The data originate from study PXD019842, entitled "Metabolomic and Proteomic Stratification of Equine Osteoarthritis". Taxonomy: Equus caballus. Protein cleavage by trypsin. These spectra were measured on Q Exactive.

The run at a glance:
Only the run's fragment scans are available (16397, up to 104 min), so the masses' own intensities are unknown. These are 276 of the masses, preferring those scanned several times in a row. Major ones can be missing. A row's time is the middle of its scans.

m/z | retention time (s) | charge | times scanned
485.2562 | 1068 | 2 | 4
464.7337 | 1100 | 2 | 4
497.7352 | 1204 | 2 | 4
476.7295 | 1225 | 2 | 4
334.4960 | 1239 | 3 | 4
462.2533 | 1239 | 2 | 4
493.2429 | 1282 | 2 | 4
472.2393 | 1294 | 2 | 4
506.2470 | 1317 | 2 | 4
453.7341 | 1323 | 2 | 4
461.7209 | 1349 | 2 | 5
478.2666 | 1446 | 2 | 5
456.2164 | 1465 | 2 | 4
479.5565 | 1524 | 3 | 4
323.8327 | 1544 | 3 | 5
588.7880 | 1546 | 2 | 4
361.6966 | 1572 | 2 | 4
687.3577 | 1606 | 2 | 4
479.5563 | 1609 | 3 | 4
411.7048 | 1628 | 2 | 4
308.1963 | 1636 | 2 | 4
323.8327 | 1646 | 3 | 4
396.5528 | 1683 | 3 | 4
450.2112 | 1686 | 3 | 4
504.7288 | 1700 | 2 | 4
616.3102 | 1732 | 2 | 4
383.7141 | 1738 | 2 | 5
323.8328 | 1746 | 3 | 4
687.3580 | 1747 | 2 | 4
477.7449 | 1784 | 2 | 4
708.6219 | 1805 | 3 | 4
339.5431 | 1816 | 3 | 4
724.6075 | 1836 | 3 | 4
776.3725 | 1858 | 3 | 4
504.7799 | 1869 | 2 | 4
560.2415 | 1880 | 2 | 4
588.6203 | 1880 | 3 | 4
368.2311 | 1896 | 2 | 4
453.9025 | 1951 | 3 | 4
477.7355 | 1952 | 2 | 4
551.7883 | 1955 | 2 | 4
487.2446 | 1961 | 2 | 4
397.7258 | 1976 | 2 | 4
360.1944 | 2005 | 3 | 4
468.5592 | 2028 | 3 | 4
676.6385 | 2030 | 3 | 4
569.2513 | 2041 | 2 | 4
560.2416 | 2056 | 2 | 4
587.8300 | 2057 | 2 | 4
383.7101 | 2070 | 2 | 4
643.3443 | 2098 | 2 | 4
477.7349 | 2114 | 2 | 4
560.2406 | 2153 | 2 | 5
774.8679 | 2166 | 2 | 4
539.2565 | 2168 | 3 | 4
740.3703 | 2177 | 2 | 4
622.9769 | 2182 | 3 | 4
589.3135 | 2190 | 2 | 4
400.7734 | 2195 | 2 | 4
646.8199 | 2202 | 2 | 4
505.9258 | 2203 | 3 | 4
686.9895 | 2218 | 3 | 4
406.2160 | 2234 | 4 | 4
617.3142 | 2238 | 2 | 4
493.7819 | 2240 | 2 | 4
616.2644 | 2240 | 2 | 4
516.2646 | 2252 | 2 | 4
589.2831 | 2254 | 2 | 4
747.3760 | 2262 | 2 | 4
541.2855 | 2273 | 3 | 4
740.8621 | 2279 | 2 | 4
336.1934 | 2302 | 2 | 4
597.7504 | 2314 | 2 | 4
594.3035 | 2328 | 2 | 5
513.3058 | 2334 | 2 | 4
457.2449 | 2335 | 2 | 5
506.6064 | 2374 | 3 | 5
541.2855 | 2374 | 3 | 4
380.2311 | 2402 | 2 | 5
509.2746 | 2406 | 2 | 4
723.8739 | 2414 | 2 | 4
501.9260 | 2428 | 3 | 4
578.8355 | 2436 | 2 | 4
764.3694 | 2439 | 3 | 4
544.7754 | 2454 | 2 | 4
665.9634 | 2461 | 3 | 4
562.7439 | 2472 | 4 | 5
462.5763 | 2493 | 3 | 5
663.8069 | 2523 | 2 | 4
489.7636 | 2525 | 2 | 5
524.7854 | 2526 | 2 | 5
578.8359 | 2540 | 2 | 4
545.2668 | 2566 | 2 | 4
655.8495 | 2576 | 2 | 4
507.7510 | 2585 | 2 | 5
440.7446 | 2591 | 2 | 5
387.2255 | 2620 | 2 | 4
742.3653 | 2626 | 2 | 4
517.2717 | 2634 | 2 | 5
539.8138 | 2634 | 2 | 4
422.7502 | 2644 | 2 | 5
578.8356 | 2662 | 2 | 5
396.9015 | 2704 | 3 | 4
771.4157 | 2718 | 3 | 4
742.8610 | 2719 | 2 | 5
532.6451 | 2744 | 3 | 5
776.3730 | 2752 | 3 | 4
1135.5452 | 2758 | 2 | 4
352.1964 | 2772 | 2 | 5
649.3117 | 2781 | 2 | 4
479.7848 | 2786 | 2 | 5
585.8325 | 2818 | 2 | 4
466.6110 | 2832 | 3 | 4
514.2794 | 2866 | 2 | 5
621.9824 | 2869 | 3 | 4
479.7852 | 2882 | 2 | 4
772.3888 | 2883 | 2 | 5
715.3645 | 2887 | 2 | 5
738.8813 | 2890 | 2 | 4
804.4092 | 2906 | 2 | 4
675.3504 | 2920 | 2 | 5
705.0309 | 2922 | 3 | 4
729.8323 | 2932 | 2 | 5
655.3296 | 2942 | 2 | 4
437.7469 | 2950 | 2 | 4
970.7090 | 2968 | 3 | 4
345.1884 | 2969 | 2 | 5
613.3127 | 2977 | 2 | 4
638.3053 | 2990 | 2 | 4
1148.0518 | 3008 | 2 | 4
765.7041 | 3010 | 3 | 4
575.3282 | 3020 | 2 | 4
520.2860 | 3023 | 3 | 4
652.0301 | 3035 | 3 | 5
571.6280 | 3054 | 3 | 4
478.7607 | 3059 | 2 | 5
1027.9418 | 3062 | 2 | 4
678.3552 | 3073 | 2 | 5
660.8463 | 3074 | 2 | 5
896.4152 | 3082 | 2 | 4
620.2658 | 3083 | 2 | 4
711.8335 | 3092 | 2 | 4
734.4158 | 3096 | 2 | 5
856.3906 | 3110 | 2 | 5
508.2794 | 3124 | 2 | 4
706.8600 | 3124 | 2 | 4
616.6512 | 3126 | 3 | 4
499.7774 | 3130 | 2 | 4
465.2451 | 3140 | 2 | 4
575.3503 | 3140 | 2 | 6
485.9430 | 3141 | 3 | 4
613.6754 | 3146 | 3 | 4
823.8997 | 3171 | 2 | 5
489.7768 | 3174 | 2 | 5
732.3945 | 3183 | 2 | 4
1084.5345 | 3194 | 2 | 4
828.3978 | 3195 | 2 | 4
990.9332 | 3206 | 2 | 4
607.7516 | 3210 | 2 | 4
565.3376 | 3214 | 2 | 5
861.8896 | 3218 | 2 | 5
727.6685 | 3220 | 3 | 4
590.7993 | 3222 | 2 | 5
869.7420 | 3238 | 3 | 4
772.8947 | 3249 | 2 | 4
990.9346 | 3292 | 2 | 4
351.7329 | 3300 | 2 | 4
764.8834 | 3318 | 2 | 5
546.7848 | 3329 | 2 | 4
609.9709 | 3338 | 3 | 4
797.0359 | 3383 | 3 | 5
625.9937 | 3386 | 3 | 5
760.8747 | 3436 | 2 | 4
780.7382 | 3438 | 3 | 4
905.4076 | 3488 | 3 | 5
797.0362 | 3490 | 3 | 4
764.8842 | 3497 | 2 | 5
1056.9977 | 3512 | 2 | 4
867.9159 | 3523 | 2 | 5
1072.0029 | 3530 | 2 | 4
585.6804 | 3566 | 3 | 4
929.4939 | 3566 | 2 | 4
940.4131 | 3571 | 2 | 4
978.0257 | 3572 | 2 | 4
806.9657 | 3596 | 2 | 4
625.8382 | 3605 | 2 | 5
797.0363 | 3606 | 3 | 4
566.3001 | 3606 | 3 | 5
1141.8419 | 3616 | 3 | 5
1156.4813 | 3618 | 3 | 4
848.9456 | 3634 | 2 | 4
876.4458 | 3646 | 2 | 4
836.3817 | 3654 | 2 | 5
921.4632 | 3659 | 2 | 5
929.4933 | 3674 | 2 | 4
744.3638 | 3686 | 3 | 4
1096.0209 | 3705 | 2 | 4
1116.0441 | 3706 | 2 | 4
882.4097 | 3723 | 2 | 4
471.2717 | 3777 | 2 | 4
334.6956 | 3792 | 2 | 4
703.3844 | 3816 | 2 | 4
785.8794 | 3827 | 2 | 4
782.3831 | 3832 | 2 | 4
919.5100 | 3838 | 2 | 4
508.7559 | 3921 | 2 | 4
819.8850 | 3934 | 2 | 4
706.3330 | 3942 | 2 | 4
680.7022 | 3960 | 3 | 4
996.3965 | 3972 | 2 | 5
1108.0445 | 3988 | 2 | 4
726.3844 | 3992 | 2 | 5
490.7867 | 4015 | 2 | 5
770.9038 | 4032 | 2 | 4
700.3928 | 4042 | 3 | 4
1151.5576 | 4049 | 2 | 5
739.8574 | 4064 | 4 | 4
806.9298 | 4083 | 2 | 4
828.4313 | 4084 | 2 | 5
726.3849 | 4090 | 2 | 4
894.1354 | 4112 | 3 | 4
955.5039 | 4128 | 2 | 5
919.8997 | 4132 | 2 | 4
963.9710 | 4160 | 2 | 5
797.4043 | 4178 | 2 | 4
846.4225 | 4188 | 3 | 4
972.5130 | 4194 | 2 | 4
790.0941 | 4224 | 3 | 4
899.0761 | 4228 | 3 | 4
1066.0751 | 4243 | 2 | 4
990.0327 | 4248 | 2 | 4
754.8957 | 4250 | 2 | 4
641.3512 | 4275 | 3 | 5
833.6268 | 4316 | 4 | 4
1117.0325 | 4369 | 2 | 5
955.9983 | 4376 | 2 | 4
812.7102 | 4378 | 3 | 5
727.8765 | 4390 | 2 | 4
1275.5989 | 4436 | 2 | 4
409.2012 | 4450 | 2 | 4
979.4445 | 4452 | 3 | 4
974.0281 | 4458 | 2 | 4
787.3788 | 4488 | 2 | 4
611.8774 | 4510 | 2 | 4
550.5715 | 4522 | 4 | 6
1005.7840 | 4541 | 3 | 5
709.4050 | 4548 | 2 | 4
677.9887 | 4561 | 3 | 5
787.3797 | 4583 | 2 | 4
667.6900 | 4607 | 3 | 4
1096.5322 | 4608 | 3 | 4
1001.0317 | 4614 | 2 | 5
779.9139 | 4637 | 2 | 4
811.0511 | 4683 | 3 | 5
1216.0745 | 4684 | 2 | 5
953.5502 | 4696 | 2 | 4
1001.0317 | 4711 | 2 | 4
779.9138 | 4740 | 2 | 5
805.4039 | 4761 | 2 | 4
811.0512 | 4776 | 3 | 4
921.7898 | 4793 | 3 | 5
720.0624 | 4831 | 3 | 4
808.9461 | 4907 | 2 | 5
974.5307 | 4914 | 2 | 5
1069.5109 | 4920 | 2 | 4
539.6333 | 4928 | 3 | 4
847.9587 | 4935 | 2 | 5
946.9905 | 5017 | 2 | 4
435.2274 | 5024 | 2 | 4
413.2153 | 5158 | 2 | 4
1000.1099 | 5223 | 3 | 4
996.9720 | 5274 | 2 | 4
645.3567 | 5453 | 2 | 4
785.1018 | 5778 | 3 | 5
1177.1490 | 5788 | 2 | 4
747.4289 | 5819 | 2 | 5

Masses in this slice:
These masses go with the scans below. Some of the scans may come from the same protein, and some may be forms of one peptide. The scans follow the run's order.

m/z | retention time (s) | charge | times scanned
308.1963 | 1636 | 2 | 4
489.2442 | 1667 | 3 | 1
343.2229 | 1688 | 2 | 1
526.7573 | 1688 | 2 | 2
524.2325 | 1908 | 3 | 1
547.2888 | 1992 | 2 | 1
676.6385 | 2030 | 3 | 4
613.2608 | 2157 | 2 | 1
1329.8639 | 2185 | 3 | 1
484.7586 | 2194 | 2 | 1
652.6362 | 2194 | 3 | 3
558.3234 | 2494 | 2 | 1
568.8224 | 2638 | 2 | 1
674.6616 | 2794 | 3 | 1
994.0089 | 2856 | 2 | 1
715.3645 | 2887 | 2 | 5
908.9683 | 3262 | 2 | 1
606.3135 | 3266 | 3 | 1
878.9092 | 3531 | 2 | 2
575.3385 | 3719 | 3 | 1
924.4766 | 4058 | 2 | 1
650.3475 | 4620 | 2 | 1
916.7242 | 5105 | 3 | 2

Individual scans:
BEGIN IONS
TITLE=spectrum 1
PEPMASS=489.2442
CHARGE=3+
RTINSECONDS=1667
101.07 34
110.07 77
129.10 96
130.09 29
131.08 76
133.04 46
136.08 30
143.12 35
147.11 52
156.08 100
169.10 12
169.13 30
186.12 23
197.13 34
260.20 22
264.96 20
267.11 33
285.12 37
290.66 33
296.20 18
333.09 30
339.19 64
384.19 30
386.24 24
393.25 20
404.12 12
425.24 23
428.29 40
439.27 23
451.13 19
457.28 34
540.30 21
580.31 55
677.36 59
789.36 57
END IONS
First choice: KGTVAC(+57.02)GDPPVVEH (0.99)
Annotated peaks: 110.07 (immonium H) | 133.04 (immonium C(cam)) | 156.08 (y1) | 169.10 (b2-17) | 169.13 (internal PV-28) | 186.12 (b2) | 197.13 (internal PV) | 267.11 (y2-18) | 285.12 (y2) | 290.66 (y5^2) | 296.20 (internal PVV) | 333.09 (internal C(+57.02)GD) | 339.19 (y6^2) | 384.19 (y3) | 386.24 (b4) | 393.25 (internal PPVV) | 404.12 (internal AC(+57.02)GD) | 425.24 (internal PVVE) | 439.27 (b5-18) | 457.28 (b5) | 580.31 (y5) | 677.36 (y6) | 789.36 (b8)

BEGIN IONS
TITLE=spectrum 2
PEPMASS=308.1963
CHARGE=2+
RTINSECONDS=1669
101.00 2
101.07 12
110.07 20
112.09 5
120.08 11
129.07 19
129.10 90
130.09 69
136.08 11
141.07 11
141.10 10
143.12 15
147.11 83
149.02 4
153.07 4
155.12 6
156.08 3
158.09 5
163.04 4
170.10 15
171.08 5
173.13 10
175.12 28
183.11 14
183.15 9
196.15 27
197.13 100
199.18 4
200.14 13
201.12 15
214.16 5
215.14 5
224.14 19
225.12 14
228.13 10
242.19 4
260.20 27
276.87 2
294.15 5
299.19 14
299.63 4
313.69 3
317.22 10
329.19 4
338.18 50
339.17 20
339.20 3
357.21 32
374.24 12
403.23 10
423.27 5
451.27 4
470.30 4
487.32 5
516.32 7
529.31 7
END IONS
First choice: unidentified

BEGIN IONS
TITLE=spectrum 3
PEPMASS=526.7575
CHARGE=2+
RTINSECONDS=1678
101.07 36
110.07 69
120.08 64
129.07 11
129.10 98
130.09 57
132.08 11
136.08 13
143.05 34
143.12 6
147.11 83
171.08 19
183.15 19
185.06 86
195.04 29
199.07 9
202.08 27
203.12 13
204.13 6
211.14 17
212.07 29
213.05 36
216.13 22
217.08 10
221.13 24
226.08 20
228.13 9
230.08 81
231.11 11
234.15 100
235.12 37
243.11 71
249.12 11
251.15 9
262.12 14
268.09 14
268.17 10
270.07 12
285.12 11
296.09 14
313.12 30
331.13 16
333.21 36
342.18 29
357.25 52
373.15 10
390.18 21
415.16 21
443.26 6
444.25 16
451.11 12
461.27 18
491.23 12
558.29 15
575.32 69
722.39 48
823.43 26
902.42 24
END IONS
First choice: DNTFNQVSK (0.99)
Annotated peaks: 101.07 (immonium Q) | 120.08 (immonium F) | 129.10 (y1-18) | 130.09 (y1-17) | 147.11 (y1) | 202.08 (a2) | 212.07 (b2-18) | 213.05 (b2-17) | 216.13 (y2-18) | 221.13 (internal TF-28) | 228.13 (internal QV) | 230.08 (b2) | 231.11 (internal TF-18) | 234.15 (y2) | 243.11 (internal NQ) | 249.12 (internal TF) | 262.12 (internal FN) | 313.12 (b3-18) | 331.13 (b3) | 333.21 (y3) | 342.18 (internal NQV) | 390.18 (internal FNQ) | 443.26 (y4-18) | 444.25 (y4-17) | 461.27 (y4) | 491.23 (internal TFNQ) | 558.29 (y5-17) | 575.32 (y5) | 722.39 (y6) | 823.43 (y7)

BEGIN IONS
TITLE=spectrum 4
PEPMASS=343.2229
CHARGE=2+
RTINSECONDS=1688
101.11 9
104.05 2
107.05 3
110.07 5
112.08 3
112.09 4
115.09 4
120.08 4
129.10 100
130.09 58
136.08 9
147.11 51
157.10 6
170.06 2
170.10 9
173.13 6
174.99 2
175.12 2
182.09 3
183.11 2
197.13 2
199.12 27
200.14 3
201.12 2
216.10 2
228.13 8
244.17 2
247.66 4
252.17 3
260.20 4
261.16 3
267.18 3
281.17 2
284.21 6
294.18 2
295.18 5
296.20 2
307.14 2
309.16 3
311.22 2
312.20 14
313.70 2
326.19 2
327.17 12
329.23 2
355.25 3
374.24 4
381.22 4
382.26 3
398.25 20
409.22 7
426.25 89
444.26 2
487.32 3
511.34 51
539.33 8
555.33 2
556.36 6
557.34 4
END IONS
First choice: KGKGAPK (0.80)
Annotated peaks: 101.11 (a1) | 129.10 (y1-18) | 130.09 (y1-17) | 147.11 (y1) | 244.17 (y2) | 511.34 (a6) | 539.33 (b6) | 557.34 (y6)

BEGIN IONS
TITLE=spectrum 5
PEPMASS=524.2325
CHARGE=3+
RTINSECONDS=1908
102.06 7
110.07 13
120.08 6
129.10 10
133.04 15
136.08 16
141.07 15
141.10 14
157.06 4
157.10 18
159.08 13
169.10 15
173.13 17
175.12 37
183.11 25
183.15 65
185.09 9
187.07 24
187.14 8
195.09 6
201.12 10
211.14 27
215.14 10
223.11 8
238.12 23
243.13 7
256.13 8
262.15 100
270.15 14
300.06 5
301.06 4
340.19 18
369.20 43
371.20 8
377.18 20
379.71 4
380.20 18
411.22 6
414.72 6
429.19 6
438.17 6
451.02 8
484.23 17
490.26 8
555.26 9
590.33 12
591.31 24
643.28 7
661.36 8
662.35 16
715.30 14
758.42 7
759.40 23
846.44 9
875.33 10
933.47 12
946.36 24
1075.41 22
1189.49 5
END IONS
First choice: ADVPLEAC(+57.02)C(+57.02)ADGHR (0.99)
Annotated peaks: 102.06 (immonium E) | 110.07 (immonium H) | 133.04 (immonium C(cam)) | 159.08 (a2) | 175.12 (y1) | 187.07 (b2) | 340.19 (internal PLE) | 369.20 (y3) | 411.22 (internal PLEA) | 429.19 (y11^3) | 438.17 (y7^2) | 484.23 (y4) | 555.26 (y5) | 643.28 (y11^2) | 715.30 (y6) | 875.33 (y7) | 946.36 (y8) | 1075.41 (y9)

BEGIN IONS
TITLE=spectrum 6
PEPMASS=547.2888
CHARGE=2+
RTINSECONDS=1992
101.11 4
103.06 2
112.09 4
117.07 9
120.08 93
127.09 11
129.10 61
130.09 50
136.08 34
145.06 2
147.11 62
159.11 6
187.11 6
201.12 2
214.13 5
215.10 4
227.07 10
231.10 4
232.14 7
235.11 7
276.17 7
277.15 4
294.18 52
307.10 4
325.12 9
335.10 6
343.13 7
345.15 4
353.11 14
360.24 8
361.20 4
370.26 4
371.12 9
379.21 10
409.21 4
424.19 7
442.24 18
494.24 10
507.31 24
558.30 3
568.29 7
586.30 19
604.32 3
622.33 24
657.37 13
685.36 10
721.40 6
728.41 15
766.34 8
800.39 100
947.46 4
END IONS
First choice: (+57.02)-RLDGSVDFK (0.85)
Annotated peaks: 101.11 (immonium K) | 112.09 (immonium R-17) | 117.07 (internal GS-28) | 120.08 (immonium F) | 129.10 (y1-18) | 130.09 (y1-17) | 145.06 (internal GS) | 147.11 (y1) | 159.11 (internal SV-28) | 187.11 (internal SV) | 214.13 (b1) | 215.10 (internal VD) | 276.17 (y2-18) | 277.15 (y2-17) | 294.18 (y2) | 409.21 (y3) | 442.24 (b3) | 558.30 (a5) | 568.29 (b5-18) | 586.30 (b5) | 657.37 (a6) | 685.36 (b6) | 800.39 (b7) | 947.46 (b8)

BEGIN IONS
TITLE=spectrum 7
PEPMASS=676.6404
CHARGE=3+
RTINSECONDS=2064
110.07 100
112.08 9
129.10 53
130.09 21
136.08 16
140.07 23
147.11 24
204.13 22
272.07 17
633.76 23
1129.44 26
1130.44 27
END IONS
First choice: C(+39.99)QEPC(+57.02)RDTVHIQDTTGK (0.40)
Annotated peaks: 110.07 (immonium H) | 129.10 (y1-18) | 130.09 (y1-17) | 147.11 (y1) | 204.13 (y2) | 272.07 (b2) | 633.76 (b10^2) | 1129.44 (b9) | 1130.44 (b9 iso1)

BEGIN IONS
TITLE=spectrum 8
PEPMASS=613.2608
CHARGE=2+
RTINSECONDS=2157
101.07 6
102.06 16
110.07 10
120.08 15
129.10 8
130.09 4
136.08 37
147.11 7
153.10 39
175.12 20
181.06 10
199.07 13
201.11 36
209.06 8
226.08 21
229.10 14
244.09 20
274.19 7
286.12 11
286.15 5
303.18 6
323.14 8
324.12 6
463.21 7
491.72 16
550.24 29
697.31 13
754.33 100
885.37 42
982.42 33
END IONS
First choice: ENPMGFSC(+57.02)QR (0.99)
Annotated peaks: 101.07 (immonium Q) | 102.06 (a1) | 120.08 (immonium F) | 175.12 (y1) | 201.11 (internal PM-28) | 226.08 (b2-18) | 229.10 (internal PM) | 244.09 (b2) | 286.12 (internal PMG) | 286.15 (y2-17) | 303.18 (y2) | 323.14 (b3-18) | 324.12 (b3-17) | 463.21 (y3) | 491.72 (y8^2) | 550.24 (y4) | 697.31 (y5) | 754.33 (y6) | 885.37 (y7) | 982.42 (y8)

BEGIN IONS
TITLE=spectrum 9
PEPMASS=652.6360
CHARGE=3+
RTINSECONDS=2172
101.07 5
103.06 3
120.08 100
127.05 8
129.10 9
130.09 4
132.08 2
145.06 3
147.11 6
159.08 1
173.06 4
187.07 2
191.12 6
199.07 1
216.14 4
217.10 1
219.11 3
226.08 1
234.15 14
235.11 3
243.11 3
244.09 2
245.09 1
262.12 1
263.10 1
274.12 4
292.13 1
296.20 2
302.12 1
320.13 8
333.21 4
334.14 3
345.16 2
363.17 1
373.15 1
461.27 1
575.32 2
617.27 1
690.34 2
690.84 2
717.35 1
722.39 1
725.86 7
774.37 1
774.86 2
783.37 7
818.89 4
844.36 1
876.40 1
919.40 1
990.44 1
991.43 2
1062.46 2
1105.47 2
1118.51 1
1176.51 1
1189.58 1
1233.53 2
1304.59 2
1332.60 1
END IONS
Relative to scan 3, this peptide measures about 903.39 Da heavier. The peaks in common include that scan's y1, y2, y3, y4, y5 and y6.
First choice: GDFADAGNRDNTFNQVSK (0.99)
Annotated peaks: 101.07 (immonium Q) | 120.08 (immonium F) | 129.10 (y1-18) | 130.09 (y1-17) | 145.06 (a2) | 147.11 (y1) | 159.08 (internal AD-28) | 173.06 (b2) | 187.07 (internal AD) | 191.12 (internal FA-28) | 216.14 (y2-18) | 219.11 (internal FA) | 234.15 (y2) | 235.11 (internal DF-28) | 243.11 (internal NQ) | 244.09 (internal DAG) | 262.12 (internal FN) | 263.10 (internal DF) | 292.13 (a3) | 302.12 (b3-18) | 320.13 (b3) | 333.21 (y3) | 334.14 (internal DFA) | 345.16 (internal NTF-18) | 363.17 (internal NTF) | 373.15 (b4-18) | 461.27 (y4) | 575.32 (y5) | 690.34 (y12^2) | 690.84 (y12^2 iso1) | 717.35 (y13-17^2) | 722.39 (y6) | 725.86 (y13^2) | 774.37 (y14-18^2) | 774.86 (y14-17^2) | 783.37 (y14^2) | 818.89 (y15^2)

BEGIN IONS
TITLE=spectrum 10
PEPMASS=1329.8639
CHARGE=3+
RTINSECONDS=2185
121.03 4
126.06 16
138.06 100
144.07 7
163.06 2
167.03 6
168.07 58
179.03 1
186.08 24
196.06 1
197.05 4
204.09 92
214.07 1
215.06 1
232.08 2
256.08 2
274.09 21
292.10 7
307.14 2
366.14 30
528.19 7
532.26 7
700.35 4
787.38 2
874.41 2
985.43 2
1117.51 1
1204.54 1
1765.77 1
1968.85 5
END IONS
First choice: LSC(+57.02)NSSGWSSPAPQC(+57.02)K plus an N-glycan near 2222 Da; its composition is open (0.90)
Annotated peaks: 138.06 (ox HexNAc fragment) | 144.07 (ox HexNAc fragment) | 168.07 (ox HexNAc-2H2O) | 186.08 (ox HexNAc-H2O) | 204.09 (ox HexNAc) | 274.09 (ox NeuAc-H2O) | 292.10 (ox NeuAc) | 307.14 (y2) | 366.14 (ox HexHexNAc) | 528.19 (ox Hex2HexNAc) | 532.26 (y4) | 700.35 (y6) | 787.38 (y7) | 874.41 (y8) | 1117.51 (y10) | 1204.54 (y11) | 1765.77 (Y0) | 1968.85 (Y1)

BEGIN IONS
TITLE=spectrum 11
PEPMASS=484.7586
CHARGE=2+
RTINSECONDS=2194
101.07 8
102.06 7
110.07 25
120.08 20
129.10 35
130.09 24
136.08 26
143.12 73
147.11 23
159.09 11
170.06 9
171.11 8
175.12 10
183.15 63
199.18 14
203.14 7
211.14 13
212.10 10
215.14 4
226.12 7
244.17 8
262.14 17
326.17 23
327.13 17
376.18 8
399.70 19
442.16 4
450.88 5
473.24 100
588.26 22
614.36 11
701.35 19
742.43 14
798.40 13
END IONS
First choice: GIPLDPNDK (0.99)
Annotated peaks: 129.10 (y1-18) | 130.09 (y1-17) | 143.12 (a2) | 147.11 (y1) | 171.11 (b2) | 183.15 (internal IP-28) | 211.14 (internal IP) | 212.10 (internal PN) | 262.14 (y2) | 326.17 (internal PLD) | 327.13 (internal DPN) | 376.18 (y3) | 399.70 (y7^2) | 442.16 (internal DPND) | 473.24 (y4) | 588.26 (y5) | 701.35 (y6) | 798.40 (y7)

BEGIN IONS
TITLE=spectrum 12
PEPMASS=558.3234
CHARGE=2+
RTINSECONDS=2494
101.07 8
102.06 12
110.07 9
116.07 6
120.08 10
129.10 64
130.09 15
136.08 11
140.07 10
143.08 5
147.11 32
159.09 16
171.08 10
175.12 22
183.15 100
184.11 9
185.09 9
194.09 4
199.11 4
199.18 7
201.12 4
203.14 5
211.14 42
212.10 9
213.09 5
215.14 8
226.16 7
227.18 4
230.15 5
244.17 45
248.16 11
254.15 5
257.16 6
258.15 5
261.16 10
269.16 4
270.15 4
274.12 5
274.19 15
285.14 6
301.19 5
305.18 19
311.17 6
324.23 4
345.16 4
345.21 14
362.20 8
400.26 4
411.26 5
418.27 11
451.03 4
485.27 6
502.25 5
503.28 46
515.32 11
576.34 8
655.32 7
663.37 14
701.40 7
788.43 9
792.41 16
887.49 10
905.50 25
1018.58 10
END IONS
First choice: PLLESGTLGTK (0.99)
Annotated peaks: 102.06 (immonium E) | 129.10 (y1-18) | 130.09 (y1-17) | 147.11 (y1) | 183.15 (a2) | 211.14 (b2) | 230.15 (y2-18) | 248.16 (y2) | 305.18 (y3) | 324.23 (b3) | 400.26 (y4-18) | 418.27 (y4) | 576.34 (y6) | 663.37 (y7) | 792.41 (y8) | 887.49 (y9-18) | 905.50 (y9) | 1018.58 (y10)

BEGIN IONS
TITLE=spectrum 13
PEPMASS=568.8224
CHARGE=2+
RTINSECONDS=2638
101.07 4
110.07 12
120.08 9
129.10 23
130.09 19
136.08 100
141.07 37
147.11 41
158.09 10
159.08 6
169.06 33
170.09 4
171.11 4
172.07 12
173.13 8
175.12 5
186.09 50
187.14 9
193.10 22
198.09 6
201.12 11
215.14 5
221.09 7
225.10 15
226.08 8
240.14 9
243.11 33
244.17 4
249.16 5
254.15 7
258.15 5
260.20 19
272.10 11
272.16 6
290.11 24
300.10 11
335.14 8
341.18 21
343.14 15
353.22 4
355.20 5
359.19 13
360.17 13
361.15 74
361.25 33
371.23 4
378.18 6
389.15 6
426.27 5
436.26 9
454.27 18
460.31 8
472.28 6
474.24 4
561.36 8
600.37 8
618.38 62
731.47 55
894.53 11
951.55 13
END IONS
First choice: ANGYLGTVTIK (0.99)
Annotated peaks: 129.10 (y1-18) | 130.09 (y1-17) | 136.08 (immonium Y) | 141.07 (internal GT-18) | 147.11 (y1) | 158.09 (a2) | 159.08 (internal GT) | 169.06 (b2-17) | 171.11 (internal LG) | 172.07 (internal NG) | 173.13 (internal TV-28) | 186.09 (b2) | 187.14 (internal TI-28) | 193.10 (internal GY-28) | 201.12 (internal TV) | 215.14 (internal TI) | 221.09 (internal GY) | 225.10 (b3-18) | 226.08 (b3-17) | 240.14 (internal GTV-18) | 243.11 (b3) | 254.15 (internal LGT-18) | 258.15 (internal GTV) | 260.20 (y2) | 272.16 (internal LGT) | 335.14 (internal NGY) | 359.19 (internal GTVT) | 361.25 (y3) | 371.23 (internal LGTV) | 389.15 (b4-17) | 460.31 (y4) | 561.36 (y5) | 600.37 (y6-18) | 618.38 (y6) | 731.47 (y7) | 894.53 (y8) | 951.55 (y9)

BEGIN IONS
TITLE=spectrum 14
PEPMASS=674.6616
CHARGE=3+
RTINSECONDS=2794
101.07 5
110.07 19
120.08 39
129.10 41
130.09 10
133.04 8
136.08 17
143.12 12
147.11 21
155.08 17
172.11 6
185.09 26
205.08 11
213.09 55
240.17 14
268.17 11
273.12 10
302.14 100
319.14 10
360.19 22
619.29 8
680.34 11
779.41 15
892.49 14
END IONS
First choice: HKEDVAVIC(+57.02)SGQEPGLPDA (0.90)
Annotated peaks: 101.07 (immonium Q) | 110.07 (immonium H) | 133.04 (immonium C(cam)) | 205.08 (y2) | 268.17 (internal PGL) | 273.12 (internal SGQ) | 302.14 (y3) | 680.34 (b6) | 779.41 (b7) | 892.49 (b8)

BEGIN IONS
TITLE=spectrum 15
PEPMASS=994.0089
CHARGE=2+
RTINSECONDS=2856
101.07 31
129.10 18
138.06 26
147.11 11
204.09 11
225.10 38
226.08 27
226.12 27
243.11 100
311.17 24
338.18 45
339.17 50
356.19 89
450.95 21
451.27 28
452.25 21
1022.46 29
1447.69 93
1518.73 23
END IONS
First choice: QNLLAPQTVSSEETDNLK (0.90)
Annotated peaks: 101.07 (a1) | 129.10 (y1-18) | 147.11 (y1) | 225.10 (b2-18) | 226.08 (b2-17) | 226.12 (internal PQ) | 243.11 (b2) | 338.18 (b3-18) | 339.17 (b3-17) | 356.19 (b3) | 451.27 (b4-18) | 452.25 (b4-17) | 1022.46 (y9) | 1447.69 (y13) | 1518.73 (y14)

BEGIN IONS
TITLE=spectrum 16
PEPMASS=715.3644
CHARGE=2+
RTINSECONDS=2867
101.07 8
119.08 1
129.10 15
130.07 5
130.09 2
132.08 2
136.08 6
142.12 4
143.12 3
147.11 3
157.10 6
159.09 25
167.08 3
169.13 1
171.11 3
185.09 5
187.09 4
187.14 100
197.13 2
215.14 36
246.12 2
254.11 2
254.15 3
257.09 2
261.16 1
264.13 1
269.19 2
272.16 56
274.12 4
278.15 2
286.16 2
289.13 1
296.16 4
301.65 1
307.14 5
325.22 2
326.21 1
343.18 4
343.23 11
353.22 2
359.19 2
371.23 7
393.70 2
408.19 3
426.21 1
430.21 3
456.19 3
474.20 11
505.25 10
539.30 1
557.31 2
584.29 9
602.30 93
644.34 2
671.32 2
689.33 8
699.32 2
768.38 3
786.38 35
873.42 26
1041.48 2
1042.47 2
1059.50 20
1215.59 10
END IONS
First choice: TIGVWSPSPPTC(+57.02)K (0.99)
Annotated peaks: 129.10 (y1-18) | 130.09 (y1-17) | 143.12 (internal IG-28) | 147.11 (y1) | 157.10 (internal GV) | 159.09 (immonium W) | 167.08 (internal SP-18) | 171.11 (internal IG) | 185.09 (internal SP) | 187.14 (a2) | 197.13 (b2-18) | 215.14 (b2) | 246.12 (internal WS-28) | 254.15 (b3-18) | 272.16 (b3) | 274.12 (internal WS) | 278.15 (internal PPT-18) | 286.16 (internal VW) | 289.13 (y2-18) | 296.16 (internal PPT) | 307.14 (y2) | 343.18 (internal GVW) | 343.23 (a4) | 353.22 (b4-18) | 371.23 (b4) | 393.70 (y7^2) | 408.19 (y3) | 430.21 (internal GVWS) | 456.19 (internal PPTC(+57.02)) | 505.25 (y4) | 539.30 (b5-18) | 557.31 (b5) | 584.29 (y5-18) | 602.30 (y5) | 644.34 (b6) | 671.32 (y6-18) | 689.33 (y6) | 768.38 (y7-18) | 786.38 (y7) | 873.42 (y8) | 1041.48 (y9-18) | 1042.47 (y9-17) | 1059.50 (y9) | 1215.59 (y11)

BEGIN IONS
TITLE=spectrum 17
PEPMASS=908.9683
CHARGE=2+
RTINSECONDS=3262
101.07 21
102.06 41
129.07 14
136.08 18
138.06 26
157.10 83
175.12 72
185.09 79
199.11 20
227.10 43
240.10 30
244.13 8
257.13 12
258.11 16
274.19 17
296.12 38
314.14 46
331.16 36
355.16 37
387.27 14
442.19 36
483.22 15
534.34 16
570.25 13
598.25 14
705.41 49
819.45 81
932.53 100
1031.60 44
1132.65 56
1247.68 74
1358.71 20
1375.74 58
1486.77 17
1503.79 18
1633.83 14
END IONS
First choice: SPEQQDTVLNGNFIVR (0.99)
Annotated peaks: 101.07 (immonium Q) | 102.06 (immonium E) | 157.10 (a2) | 175.12 (y1) | 185.09 (b2) | 199.11 (internal PE-28) | 227.10 (internal PE) | 240.10 (internal EQ-18) | 257.13 (internal QQ) | 258.11 (internal EQ) | 274.19 (y2) | 296.12 (b3-18) | 314.14 (b3) | 355.16 (internal PEQ) | 387.27 (y3) | 442.19 (b4) | 483.22 (internal PEQQ) | 534.34 (y4) | 570.25 (b5) | 598.25 (internal PEQQD) | 705.41 (y6) | 819.45 (y7) | 932.53 (y8) | 1031.60 (y9) | 1132.65 (y10) | 1247.68 (y11) | 1358.71 (y12-17) | 1375.74 (y12) | 1486.77 (y13-17) | 1503.79 (y13)

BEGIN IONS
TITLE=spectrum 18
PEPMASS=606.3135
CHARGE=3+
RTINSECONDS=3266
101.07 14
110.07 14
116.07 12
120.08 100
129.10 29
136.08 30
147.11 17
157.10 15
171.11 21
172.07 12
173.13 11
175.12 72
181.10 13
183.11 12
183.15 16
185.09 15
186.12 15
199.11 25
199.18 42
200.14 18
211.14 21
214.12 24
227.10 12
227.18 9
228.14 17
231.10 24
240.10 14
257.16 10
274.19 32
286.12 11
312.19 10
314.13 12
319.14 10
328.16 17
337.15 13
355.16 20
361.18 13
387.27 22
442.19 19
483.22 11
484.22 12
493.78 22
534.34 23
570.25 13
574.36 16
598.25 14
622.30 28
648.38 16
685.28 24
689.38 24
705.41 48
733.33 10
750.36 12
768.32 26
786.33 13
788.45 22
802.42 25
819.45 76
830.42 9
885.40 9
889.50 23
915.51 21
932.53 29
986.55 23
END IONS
The same neutral mass as scan 17, in a different charge state and at about the same time. The peaks in common include that scan's b5, y1, y2, y3, y4, y6, y7 and y8.
First choice: SPEQQDTVLNGNFIVR (0.99)
Annotated peaks: 101.07 (immonium Q) | 120.08 (immonium F) | 157.10 (a2) | 172.07 (internal NG) | 175.12 (y1) | 185.09 (b2) | 199.11 (internal PE-28) | 200.14 (internal LN-28) | 227.10 (internal PE) | 228.14 (internal LN) | 257.16 (y2-17) | 274.19 (y2) | 286.12 (internal NGN) | 314.13 (b3) | 319.14 (internal GNF) | 337.15 (internal PEQ-18) | 355.16 (internal PEQ) | 387.27 (y3) | 442.19 (b4) | 483.22 (internal PEQQ) | 534.34 (y4) | 570.25 (b5) | 598.25 (internal PEQQD) | 648.38 (y5) | 685.28 (b6) | 705.41 (y6) | 768.32 (b7-18) | 786.33 (b7) | 802.42 (y7-17) | 819.45 (y7) | 885.40 (b8) | 915.51 (y8-17) | 932.53 (y8)
Apparently also in the isolation window: ILPTVDGSLGLK/2 at m/z 606.87, with 147.11 (y1) | 227.18 (b2) | 574.36 (y6) | 689.38 (y7) | 788.45 (y8) | 889.50 (y9) | 986.55 (y10)

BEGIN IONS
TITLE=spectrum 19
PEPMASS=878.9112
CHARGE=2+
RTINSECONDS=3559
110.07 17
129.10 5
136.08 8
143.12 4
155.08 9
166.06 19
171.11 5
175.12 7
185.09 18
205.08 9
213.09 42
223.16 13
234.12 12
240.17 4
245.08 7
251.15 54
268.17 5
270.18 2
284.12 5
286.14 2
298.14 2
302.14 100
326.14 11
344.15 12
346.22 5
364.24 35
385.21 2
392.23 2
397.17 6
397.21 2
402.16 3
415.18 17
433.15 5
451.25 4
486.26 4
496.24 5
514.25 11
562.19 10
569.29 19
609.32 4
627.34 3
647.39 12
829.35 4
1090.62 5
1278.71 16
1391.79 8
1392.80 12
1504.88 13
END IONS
Against scan 14, the neutral mass is about 265.16 Da lighter. Shared peaks include scan 14's y2 and y3. Shifted by that mass: scan 14's b6 to 415.18 (b4 here), b7 to 514.25 (b5 here), b8 to 627.34 (b6 here).
First choice: EDVAVIC(+57.02)SGQEPGLPDA (0.99)
Annotated peaks: 205.08 (y2) | 245.08 (b2) | 268.17 (internal PGL) | 270.18 (internal VAV) | 284.12 (y3-18) | 286.14 (internal DVA) | 302.14 (y3) | 326.14 (b3-18) | 344.15 (b3) | 385.21 (internal DVAV) | 397.17 (b4-18) | 397.21 (y4-18) | 402.16 (internal SGQE) | 415.18 (b4) | 433.15 (internal C(+57.02)SGQ) | 486.26 (a5) | 496.24 (b5-18) | 514.25 (b5) | 569.29 (y6) | 609.32 (b6-18) | 627.34 (b6)
Apparently also in the isolation window: IHLISTQTTIPYVLR/2 at m/z 878.02, with 175.12 (y1) | 251.15 (b2) | 364.24 (b3) | 647.39 (y5) | 1090.62 (y9) | 1278.71 (y11) | 1391.79 (y12) | 1504.88 (y13)

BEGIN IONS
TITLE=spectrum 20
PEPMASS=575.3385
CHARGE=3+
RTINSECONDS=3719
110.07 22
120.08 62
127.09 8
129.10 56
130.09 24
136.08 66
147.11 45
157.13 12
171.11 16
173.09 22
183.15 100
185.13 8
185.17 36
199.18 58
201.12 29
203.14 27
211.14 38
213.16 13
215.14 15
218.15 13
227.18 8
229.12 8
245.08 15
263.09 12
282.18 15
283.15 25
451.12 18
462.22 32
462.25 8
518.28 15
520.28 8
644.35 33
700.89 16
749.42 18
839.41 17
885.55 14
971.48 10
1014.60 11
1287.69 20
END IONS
First choice: LLPLASDEALIRDVAK (0.90)
Annotated peaks: 129.10 (y1-18) | 130.09 (y1-17) | 147.11 (y1) | 199.18 (a2) | 201.12 (y2-17) | 218.15 (y2) | 227.18 (b2) | 282.18 (internal PLA) | 644.35 (y12^2) | 700.89 (y13^2) | 749.42 (y14^2) | 885.55 (y8) | 1014.60 (y9) | 1287.69 (y12)

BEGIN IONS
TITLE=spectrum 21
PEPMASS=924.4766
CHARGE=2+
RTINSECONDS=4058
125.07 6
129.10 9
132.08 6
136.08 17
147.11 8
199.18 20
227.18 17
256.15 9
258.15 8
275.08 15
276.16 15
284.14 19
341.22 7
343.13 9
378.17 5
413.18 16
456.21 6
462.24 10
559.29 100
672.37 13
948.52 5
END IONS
First choice: ILNC(+57.02)NADVYLIPWEK (0.99)
Annotated peaks: 129.10 (y1-18) | 136.08 (immonium Y) | 147.11 (y1) | 199.18 (a2) | 227.18 (b2) | 256.15 (internal PW-28) | 258.15 (y2-18) | 275.08 (internal NC(+57.02)) | 276.16 (y2) | 284.14 (internal PW) | 341.22 (b3) | 378.17 (internal DVY) | 413.18 (internal PWE) | 462.24 (y3) | 559.29 (y4) | 672.37 (y5) | 948.52 (y7)

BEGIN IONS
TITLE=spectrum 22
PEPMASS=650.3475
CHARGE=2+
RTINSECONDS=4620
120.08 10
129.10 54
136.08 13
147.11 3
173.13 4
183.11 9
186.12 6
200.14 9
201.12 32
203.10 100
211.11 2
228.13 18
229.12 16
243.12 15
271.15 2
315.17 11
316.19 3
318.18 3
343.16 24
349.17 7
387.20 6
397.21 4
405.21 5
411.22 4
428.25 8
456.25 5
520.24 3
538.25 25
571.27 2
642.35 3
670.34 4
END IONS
First choice: DLNLDVSINLPS (0.99)
Annotated peaks: 200.14 (internal LN-28) | 201.12 (a2) | 203.10 (y2) | 211.11 (b2-18) | 228.13 (internal LN) | 229.12 (b2) | 315.17 (a3) | 316.19 (y3) | 343.16 (b3) | 428.25 (a4) | 456.25 (b4) | 571.27 (b5) | 642.35 (a6) | 670.34 (b6)

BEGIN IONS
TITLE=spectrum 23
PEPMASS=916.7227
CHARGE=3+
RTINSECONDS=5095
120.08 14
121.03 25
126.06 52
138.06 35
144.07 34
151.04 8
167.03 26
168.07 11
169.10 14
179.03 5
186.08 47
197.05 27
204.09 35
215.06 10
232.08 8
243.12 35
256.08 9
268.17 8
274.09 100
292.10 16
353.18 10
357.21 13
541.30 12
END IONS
First choice: no confident match

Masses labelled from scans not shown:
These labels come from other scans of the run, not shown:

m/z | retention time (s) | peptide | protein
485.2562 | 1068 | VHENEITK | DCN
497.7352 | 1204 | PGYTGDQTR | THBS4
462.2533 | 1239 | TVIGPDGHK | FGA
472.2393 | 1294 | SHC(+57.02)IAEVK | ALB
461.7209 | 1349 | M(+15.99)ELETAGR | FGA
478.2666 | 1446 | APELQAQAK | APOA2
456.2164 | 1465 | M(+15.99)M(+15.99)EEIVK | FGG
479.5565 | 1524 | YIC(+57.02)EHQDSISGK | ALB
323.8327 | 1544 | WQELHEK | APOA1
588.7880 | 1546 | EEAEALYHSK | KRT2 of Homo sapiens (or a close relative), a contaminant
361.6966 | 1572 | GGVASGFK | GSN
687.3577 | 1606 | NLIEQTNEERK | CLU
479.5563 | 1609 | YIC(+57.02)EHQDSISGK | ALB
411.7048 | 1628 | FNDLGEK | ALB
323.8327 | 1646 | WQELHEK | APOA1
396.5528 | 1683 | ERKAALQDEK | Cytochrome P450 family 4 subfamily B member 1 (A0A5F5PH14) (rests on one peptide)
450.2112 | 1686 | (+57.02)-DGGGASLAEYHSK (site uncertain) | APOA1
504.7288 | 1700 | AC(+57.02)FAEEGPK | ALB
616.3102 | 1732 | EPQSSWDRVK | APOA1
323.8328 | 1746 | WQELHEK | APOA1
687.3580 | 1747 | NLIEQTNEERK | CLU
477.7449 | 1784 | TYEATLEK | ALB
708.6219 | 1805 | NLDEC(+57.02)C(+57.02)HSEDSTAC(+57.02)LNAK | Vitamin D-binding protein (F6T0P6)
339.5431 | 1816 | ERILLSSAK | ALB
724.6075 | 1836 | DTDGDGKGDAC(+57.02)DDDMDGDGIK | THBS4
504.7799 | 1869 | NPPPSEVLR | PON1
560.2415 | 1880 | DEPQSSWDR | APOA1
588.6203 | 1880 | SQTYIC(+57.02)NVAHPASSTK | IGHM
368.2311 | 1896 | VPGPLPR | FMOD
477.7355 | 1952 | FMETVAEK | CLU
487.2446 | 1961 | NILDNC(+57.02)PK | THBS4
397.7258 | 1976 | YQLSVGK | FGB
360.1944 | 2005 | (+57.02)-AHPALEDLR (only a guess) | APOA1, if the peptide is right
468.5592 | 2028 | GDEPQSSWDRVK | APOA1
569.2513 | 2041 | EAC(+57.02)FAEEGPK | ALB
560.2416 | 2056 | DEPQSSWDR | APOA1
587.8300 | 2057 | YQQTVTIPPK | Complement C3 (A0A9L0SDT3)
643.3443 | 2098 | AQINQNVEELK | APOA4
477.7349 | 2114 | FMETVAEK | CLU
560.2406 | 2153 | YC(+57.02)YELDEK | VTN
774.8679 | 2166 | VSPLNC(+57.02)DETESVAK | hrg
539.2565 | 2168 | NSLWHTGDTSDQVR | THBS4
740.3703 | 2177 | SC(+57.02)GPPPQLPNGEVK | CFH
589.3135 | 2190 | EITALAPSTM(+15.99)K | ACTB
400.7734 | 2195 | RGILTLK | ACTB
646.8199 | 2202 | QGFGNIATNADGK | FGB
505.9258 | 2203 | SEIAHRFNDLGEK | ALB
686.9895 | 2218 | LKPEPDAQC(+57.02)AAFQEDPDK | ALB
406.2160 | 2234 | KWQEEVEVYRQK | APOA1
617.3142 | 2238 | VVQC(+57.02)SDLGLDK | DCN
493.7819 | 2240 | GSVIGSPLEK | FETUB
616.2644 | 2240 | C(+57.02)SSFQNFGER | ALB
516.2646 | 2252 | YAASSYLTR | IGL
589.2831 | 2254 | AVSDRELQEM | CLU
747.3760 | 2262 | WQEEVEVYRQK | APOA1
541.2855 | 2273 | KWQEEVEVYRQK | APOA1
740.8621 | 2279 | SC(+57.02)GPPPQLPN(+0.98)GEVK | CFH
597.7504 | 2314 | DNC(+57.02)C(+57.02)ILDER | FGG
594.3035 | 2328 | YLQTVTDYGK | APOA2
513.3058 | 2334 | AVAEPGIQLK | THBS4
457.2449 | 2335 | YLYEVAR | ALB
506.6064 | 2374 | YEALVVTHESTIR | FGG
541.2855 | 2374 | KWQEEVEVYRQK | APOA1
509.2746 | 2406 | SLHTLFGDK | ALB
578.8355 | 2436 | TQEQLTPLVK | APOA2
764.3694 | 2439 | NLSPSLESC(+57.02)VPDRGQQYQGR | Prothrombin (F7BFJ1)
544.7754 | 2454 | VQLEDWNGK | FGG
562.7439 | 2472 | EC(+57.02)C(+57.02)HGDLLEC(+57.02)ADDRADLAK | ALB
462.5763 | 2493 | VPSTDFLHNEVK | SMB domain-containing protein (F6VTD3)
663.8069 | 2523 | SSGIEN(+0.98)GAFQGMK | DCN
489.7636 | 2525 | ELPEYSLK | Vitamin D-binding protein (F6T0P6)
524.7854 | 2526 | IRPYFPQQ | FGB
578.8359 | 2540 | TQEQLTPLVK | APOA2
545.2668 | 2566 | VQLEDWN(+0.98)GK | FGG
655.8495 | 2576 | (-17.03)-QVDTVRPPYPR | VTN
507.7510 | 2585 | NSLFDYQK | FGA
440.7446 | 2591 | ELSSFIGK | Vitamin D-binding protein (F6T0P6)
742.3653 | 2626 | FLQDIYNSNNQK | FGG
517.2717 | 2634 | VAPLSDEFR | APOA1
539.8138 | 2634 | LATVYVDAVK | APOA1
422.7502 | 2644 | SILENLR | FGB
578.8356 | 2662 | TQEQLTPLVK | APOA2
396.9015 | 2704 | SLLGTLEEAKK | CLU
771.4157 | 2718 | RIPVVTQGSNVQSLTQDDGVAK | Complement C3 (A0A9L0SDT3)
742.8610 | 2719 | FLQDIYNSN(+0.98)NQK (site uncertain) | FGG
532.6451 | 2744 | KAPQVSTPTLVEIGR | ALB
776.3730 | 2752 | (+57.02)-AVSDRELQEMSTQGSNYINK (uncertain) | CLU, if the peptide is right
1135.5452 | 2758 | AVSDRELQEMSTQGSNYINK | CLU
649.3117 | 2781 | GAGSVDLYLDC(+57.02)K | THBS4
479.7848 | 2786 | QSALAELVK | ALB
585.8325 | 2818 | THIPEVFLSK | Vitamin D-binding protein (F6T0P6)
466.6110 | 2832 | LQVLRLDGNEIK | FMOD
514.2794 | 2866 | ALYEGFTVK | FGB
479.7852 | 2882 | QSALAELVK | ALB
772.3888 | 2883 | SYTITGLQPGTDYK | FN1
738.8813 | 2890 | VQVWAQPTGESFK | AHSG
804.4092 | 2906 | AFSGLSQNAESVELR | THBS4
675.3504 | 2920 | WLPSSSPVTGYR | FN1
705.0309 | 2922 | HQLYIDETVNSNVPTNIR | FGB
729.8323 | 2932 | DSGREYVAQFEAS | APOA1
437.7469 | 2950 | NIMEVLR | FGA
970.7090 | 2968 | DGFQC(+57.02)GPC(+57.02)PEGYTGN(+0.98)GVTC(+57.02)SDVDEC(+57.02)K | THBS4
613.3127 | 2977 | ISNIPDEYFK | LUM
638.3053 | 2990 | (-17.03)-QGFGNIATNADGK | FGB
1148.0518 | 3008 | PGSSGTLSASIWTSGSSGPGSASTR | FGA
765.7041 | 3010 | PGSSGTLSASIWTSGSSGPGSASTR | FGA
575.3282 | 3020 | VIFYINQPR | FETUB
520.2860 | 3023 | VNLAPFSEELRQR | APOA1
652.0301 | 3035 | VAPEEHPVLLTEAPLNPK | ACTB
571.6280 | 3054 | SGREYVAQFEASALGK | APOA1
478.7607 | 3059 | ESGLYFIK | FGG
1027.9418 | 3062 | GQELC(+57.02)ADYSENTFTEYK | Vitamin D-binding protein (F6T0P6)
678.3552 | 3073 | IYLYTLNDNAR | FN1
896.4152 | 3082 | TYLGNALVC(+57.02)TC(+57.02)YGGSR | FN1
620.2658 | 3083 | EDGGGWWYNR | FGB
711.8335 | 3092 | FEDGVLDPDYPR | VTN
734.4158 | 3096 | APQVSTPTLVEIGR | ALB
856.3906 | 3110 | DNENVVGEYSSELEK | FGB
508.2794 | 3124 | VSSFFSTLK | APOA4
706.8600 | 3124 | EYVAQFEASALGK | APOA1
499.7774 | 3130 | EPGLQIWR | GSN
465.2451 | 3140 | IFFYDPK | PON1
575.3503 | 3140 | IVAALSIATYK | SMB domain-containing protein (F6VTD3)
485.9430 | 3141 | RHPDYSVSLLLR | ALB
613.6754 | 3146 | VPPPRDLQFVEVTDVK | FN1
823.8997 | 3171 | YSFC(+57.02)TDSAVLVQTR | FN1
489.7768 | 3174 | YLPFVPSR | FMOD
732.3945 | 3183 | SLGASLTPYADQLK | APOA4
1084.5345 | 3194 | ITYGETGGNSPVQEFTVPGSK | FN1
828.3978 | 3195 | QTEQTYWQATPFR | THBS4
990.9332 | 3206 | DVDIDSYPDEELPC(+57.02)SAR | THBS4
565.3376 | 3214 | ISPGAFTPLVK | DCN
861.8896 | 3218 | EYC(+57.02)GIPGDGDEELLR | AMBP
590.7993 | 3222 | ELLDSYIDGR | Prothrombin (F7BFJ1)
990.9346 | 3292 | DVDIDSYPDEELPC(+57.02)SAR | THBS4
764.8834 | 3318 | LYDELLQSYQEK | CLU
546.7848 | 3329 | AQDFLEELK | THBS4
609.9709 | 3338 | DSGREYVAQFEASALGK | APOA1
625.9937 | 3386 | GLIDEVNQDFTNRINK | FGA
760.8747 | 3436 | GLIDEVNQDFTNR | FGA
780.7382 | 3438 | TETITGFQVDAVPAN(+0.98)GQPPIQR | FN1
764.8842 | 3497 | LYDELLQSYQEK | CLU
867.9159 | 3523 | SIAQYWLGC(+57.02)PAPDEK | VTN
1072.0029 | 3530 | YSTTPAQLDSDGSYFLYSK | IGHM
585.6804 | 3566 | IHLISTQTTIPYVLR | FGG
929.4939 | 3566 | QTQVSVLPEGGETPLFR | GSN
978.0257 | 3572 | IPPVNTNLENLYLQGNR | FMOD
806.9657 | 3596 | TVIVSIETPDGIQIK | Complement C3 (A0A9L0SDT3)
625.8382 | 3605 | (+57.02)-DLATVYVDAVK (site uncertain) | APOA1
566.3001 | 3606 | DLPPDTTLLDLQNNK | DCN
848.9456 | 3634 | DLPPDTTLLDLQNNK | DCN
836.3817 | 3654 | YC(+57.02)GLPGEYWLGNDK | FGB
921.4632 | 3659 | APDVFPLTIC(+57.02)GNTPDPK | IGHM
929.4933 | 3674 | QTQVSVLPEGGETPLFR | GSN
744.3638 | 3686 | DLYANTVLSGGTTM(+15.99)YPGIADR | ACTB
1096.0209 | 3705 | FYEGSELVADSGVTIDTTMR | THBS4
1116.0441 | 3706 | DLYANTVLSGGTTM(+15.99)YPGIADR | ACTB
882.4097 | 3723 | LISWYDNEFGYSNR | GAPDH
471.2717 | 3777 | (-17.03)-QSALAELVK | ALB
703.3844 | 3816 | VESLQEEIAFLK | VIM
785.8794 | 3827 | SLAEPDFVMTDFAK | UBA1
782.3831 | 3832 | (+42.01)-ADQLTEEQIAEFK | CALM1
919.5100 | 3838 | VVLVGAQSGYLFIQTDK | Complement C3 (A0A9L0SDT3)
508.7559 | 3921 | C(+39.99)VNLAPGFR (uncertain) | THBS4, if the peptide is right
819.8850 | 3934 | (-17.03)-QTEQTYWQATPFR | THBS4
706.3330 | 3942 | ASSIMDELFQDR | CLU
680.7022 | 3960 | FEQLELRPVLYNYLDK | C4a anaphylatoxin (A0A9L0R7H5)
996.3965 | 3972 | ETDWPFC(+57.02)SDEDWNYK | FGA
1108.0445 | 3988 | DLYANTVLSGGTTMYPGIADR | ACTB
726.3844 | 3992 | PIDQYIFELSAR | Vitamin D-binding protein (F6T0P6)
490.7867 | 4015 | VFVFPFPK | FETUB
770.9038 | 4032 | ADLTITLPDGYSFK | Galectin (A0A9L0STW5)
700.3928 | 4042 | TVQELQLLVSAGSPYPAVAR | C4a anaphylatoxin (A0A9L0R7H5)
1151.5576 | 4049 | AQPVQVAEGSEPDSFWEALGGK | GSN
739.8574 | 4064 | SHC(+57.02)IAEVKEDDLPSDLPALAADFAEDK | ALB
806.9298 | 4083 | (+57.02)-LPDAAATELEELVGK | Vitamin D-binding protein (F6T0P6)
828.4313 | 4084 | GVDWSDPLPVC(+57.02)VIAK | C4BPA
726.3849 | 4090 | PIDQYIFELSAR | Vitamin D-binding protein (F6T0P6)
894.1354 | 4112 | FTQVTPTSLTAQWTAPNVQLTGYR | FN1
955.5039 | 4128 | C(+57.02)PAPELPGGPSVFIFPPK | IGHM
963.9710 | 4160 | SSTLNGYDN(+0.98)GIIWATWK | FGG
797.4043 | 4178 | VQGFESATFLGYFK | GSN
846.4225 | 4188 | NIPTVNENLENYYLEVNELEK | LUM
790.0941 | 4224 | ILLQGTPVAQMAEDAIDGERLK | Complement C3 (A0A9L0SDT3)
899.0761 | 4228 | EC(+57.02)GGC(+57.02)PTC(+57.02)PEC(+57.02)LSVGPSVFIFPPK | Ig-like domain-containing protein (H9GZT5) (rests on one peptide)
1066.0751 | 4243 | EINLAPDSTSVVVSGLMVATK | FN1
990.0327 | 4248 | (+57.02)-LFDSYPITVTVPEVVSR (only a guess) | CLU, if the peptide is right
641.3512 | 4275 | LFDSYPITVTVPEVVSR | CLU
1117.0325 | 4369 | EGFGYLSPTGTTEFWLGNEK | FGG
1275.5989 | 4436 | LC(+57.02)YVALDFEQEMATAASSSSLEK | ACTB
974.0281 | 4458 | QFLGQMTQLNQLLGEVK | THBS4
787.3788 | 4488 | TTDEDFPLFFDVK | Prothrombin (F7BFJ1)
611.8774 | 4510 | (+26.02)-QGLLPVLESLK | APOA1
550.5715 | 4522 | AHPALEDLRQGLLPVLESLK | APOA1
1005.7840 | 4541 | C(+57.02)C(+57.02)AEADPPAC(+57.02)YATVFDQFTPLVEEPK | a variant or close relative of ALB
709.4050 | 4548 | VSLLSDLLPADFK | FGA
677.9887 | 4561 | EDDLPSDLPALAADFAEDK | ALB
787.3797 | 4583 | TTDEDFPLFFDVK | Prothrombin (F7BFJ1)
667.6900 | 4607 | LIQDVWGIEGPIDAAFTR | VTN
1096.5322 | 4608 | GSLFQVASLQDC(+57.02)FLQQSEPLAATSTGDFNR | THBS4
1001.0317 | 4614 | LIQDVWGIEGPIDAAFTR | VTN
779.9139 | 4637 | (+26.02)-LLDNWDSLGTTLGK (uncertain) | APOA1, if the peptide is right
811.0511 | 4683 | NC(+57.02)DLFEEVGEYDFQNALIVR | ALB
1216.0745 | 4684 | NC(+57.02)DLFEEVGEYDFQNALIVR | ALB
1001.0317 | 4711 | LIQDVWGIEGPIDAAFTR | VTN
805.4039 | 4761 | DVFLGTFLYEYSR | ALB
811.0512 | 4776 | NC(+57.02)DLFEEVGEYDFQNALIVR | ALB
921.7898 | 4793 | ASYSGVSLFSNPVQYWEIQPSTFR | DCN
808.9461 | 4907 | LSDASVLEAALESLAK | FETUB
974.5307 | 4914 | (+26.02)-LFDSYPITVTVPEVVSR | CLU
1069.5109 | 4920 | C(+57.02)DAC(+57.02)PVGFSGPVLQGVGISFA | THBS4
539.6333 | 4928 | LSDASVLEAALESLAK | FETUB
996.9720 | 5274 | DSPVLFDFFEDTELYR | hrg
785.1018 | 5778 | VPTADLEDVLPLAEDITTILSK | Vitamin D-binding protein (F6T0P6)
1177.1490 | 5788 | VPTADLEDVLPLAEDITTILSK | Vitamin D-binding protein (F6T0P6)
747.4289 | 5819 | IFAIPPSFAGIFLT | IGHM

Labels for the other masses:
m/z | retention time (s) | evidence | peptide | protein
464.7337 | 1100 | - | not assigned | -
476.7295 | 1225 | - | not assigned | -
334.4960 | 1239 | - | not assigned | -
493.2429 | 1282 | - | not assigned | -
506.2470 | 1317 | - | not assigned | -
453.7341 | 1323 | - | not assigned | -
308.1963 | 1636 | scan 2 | not assigned | -
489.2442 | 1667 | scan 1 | KGTVAC(+57.02)GDPPVVEH | ACAN
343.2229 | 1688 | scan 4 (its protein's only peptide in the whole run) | KGKGAPK (uncertain) | SSPN, if the peptide is right (rests on one peptide)
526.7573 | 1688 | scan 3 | DNTFNQVSK | FGA
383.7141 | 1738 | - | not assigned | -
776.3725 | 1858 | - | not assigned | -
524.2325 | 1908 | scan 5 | ADVPLEAC(+57.02)C(+57.02)ADGHR | FBLN1
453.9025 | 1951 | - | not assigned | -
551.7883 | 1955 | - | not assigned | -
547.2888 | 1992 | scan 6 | (+57.02)-RLDGSVDFK | FGG
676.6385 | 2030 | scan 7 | C(+39.99)QEPC(+57.02)RDTVHIQDTTGK (only a guess) | FGG, if the peptide is right
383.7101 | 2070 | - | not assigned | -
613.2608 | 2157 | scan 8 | ENPMGFSC(+57.02)QR | Complement C3 (A0A9L0SDT3)
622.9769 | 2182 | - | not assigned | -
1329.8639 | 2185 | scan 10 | LSC(+57.02)NSSGWSSPAPQC(+57.02)K plus an N-glycan near 2222 Da; its composition is open | C4BPA
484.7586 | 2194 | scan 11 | GIPLDPNDK | LRP1
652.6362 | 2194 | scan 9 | GDFADAGNRDNTFNQVSK | FGA
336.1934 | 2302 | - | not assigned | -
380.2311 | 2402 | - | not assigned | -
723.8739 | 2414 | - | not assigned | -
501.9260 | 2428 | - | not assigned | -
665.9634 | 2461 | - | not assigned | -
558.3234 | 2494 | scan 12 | PLLESGTLGTK | UBA1
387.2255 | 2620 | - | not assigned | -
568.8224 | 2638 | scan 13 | ANGYLGTVTIK | Complement C3 (A0A9L0SDT3)
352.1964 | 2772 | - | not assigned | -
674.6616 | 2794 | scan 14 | HKEDVAVIC(+57.02)SGQEPGLPDA | CD5L
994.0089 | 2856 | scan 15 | QNLLAPQTVSSEETDNLK | SPP1
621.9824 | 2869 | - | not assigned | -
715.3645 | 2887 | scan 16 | TIGVWSPSPPTC(+57.02)K | C4BPA
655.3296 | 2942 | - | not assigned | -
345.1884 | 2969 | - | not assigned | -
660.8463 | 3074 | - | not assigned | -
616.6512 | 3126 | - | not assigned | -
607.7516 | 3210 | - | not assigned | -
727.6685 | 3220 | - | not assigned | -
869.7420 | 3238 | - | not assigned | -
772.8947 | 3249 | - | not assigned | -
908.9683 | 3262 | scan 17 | SPEQQDTVLNGNFIVR | ITIH4
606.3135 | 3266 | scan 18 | SPEQQDTVLNGNFIVR | ITIH4
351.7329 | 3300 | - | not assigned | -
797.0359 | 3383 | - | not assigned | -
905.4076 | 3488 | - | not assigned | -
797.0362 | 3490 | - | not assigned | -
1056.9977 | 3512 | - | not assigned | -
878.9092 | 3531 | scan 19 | EDVAVIC(+57.02)SGQEPGLPDA | CD5L
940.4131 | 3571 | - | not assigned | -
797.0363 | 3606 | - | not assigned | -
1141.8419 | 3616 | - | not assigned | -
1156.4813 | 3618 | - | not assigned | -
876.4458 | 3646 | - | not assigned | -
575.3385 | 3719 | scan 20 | LLPLASDEALIRDVAK | PYGB
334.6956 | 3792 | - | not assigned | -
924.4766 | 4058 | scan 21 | ILNC(+57.02)NADVYLIPWEK | KNG1
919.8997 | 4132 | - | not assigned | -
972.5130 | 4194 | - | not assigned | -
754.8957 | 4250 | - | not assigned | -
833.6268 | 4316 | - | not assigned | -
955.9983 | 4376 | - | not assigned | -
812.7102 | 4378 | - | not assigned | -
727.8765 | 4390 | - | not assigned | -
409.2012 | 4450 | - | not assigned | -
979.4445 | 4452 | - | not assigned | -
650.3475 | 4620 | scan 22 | DLNLDVSINLPS | Complement C3 (A0A9L0SDT3)
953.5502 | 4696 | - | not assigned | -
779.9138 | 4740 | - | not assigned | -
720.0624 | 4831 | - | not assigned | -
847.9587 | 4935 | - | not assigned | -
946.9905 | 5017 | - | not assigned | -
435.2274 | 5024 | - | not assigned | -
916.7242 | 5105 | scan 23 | not assigned | -
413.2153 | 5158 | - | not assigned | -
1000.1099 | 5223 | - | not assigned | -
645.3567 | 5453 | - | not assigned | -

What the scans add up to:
- Scans 3 and 9: 2 peptides of Fibrinogen alpha chain (FGA, A0A3Q2HTG2). These scans cover residues 112-129 of its 733 residues.
- Scans 8, 13 and 22: 3 peptides of Complement C3 (C3, A0A9L0SDT3). These scans cover residues 79-89, 769-778 and 1360-1371 of its 1732 residues.
- Scans 10 and 16: 2 peptides of Complement component 4 binding protein alpha (C4BPA, A0A3Q2HVB6). These scans cover residues 341-353 and 583-598 of its 714 residues.
- Scans 14 and 19: 2 peptides of CD5 molecule like (CD5L, A0A9L0TP99). These scans cover residues 371-389 of its 389 residues.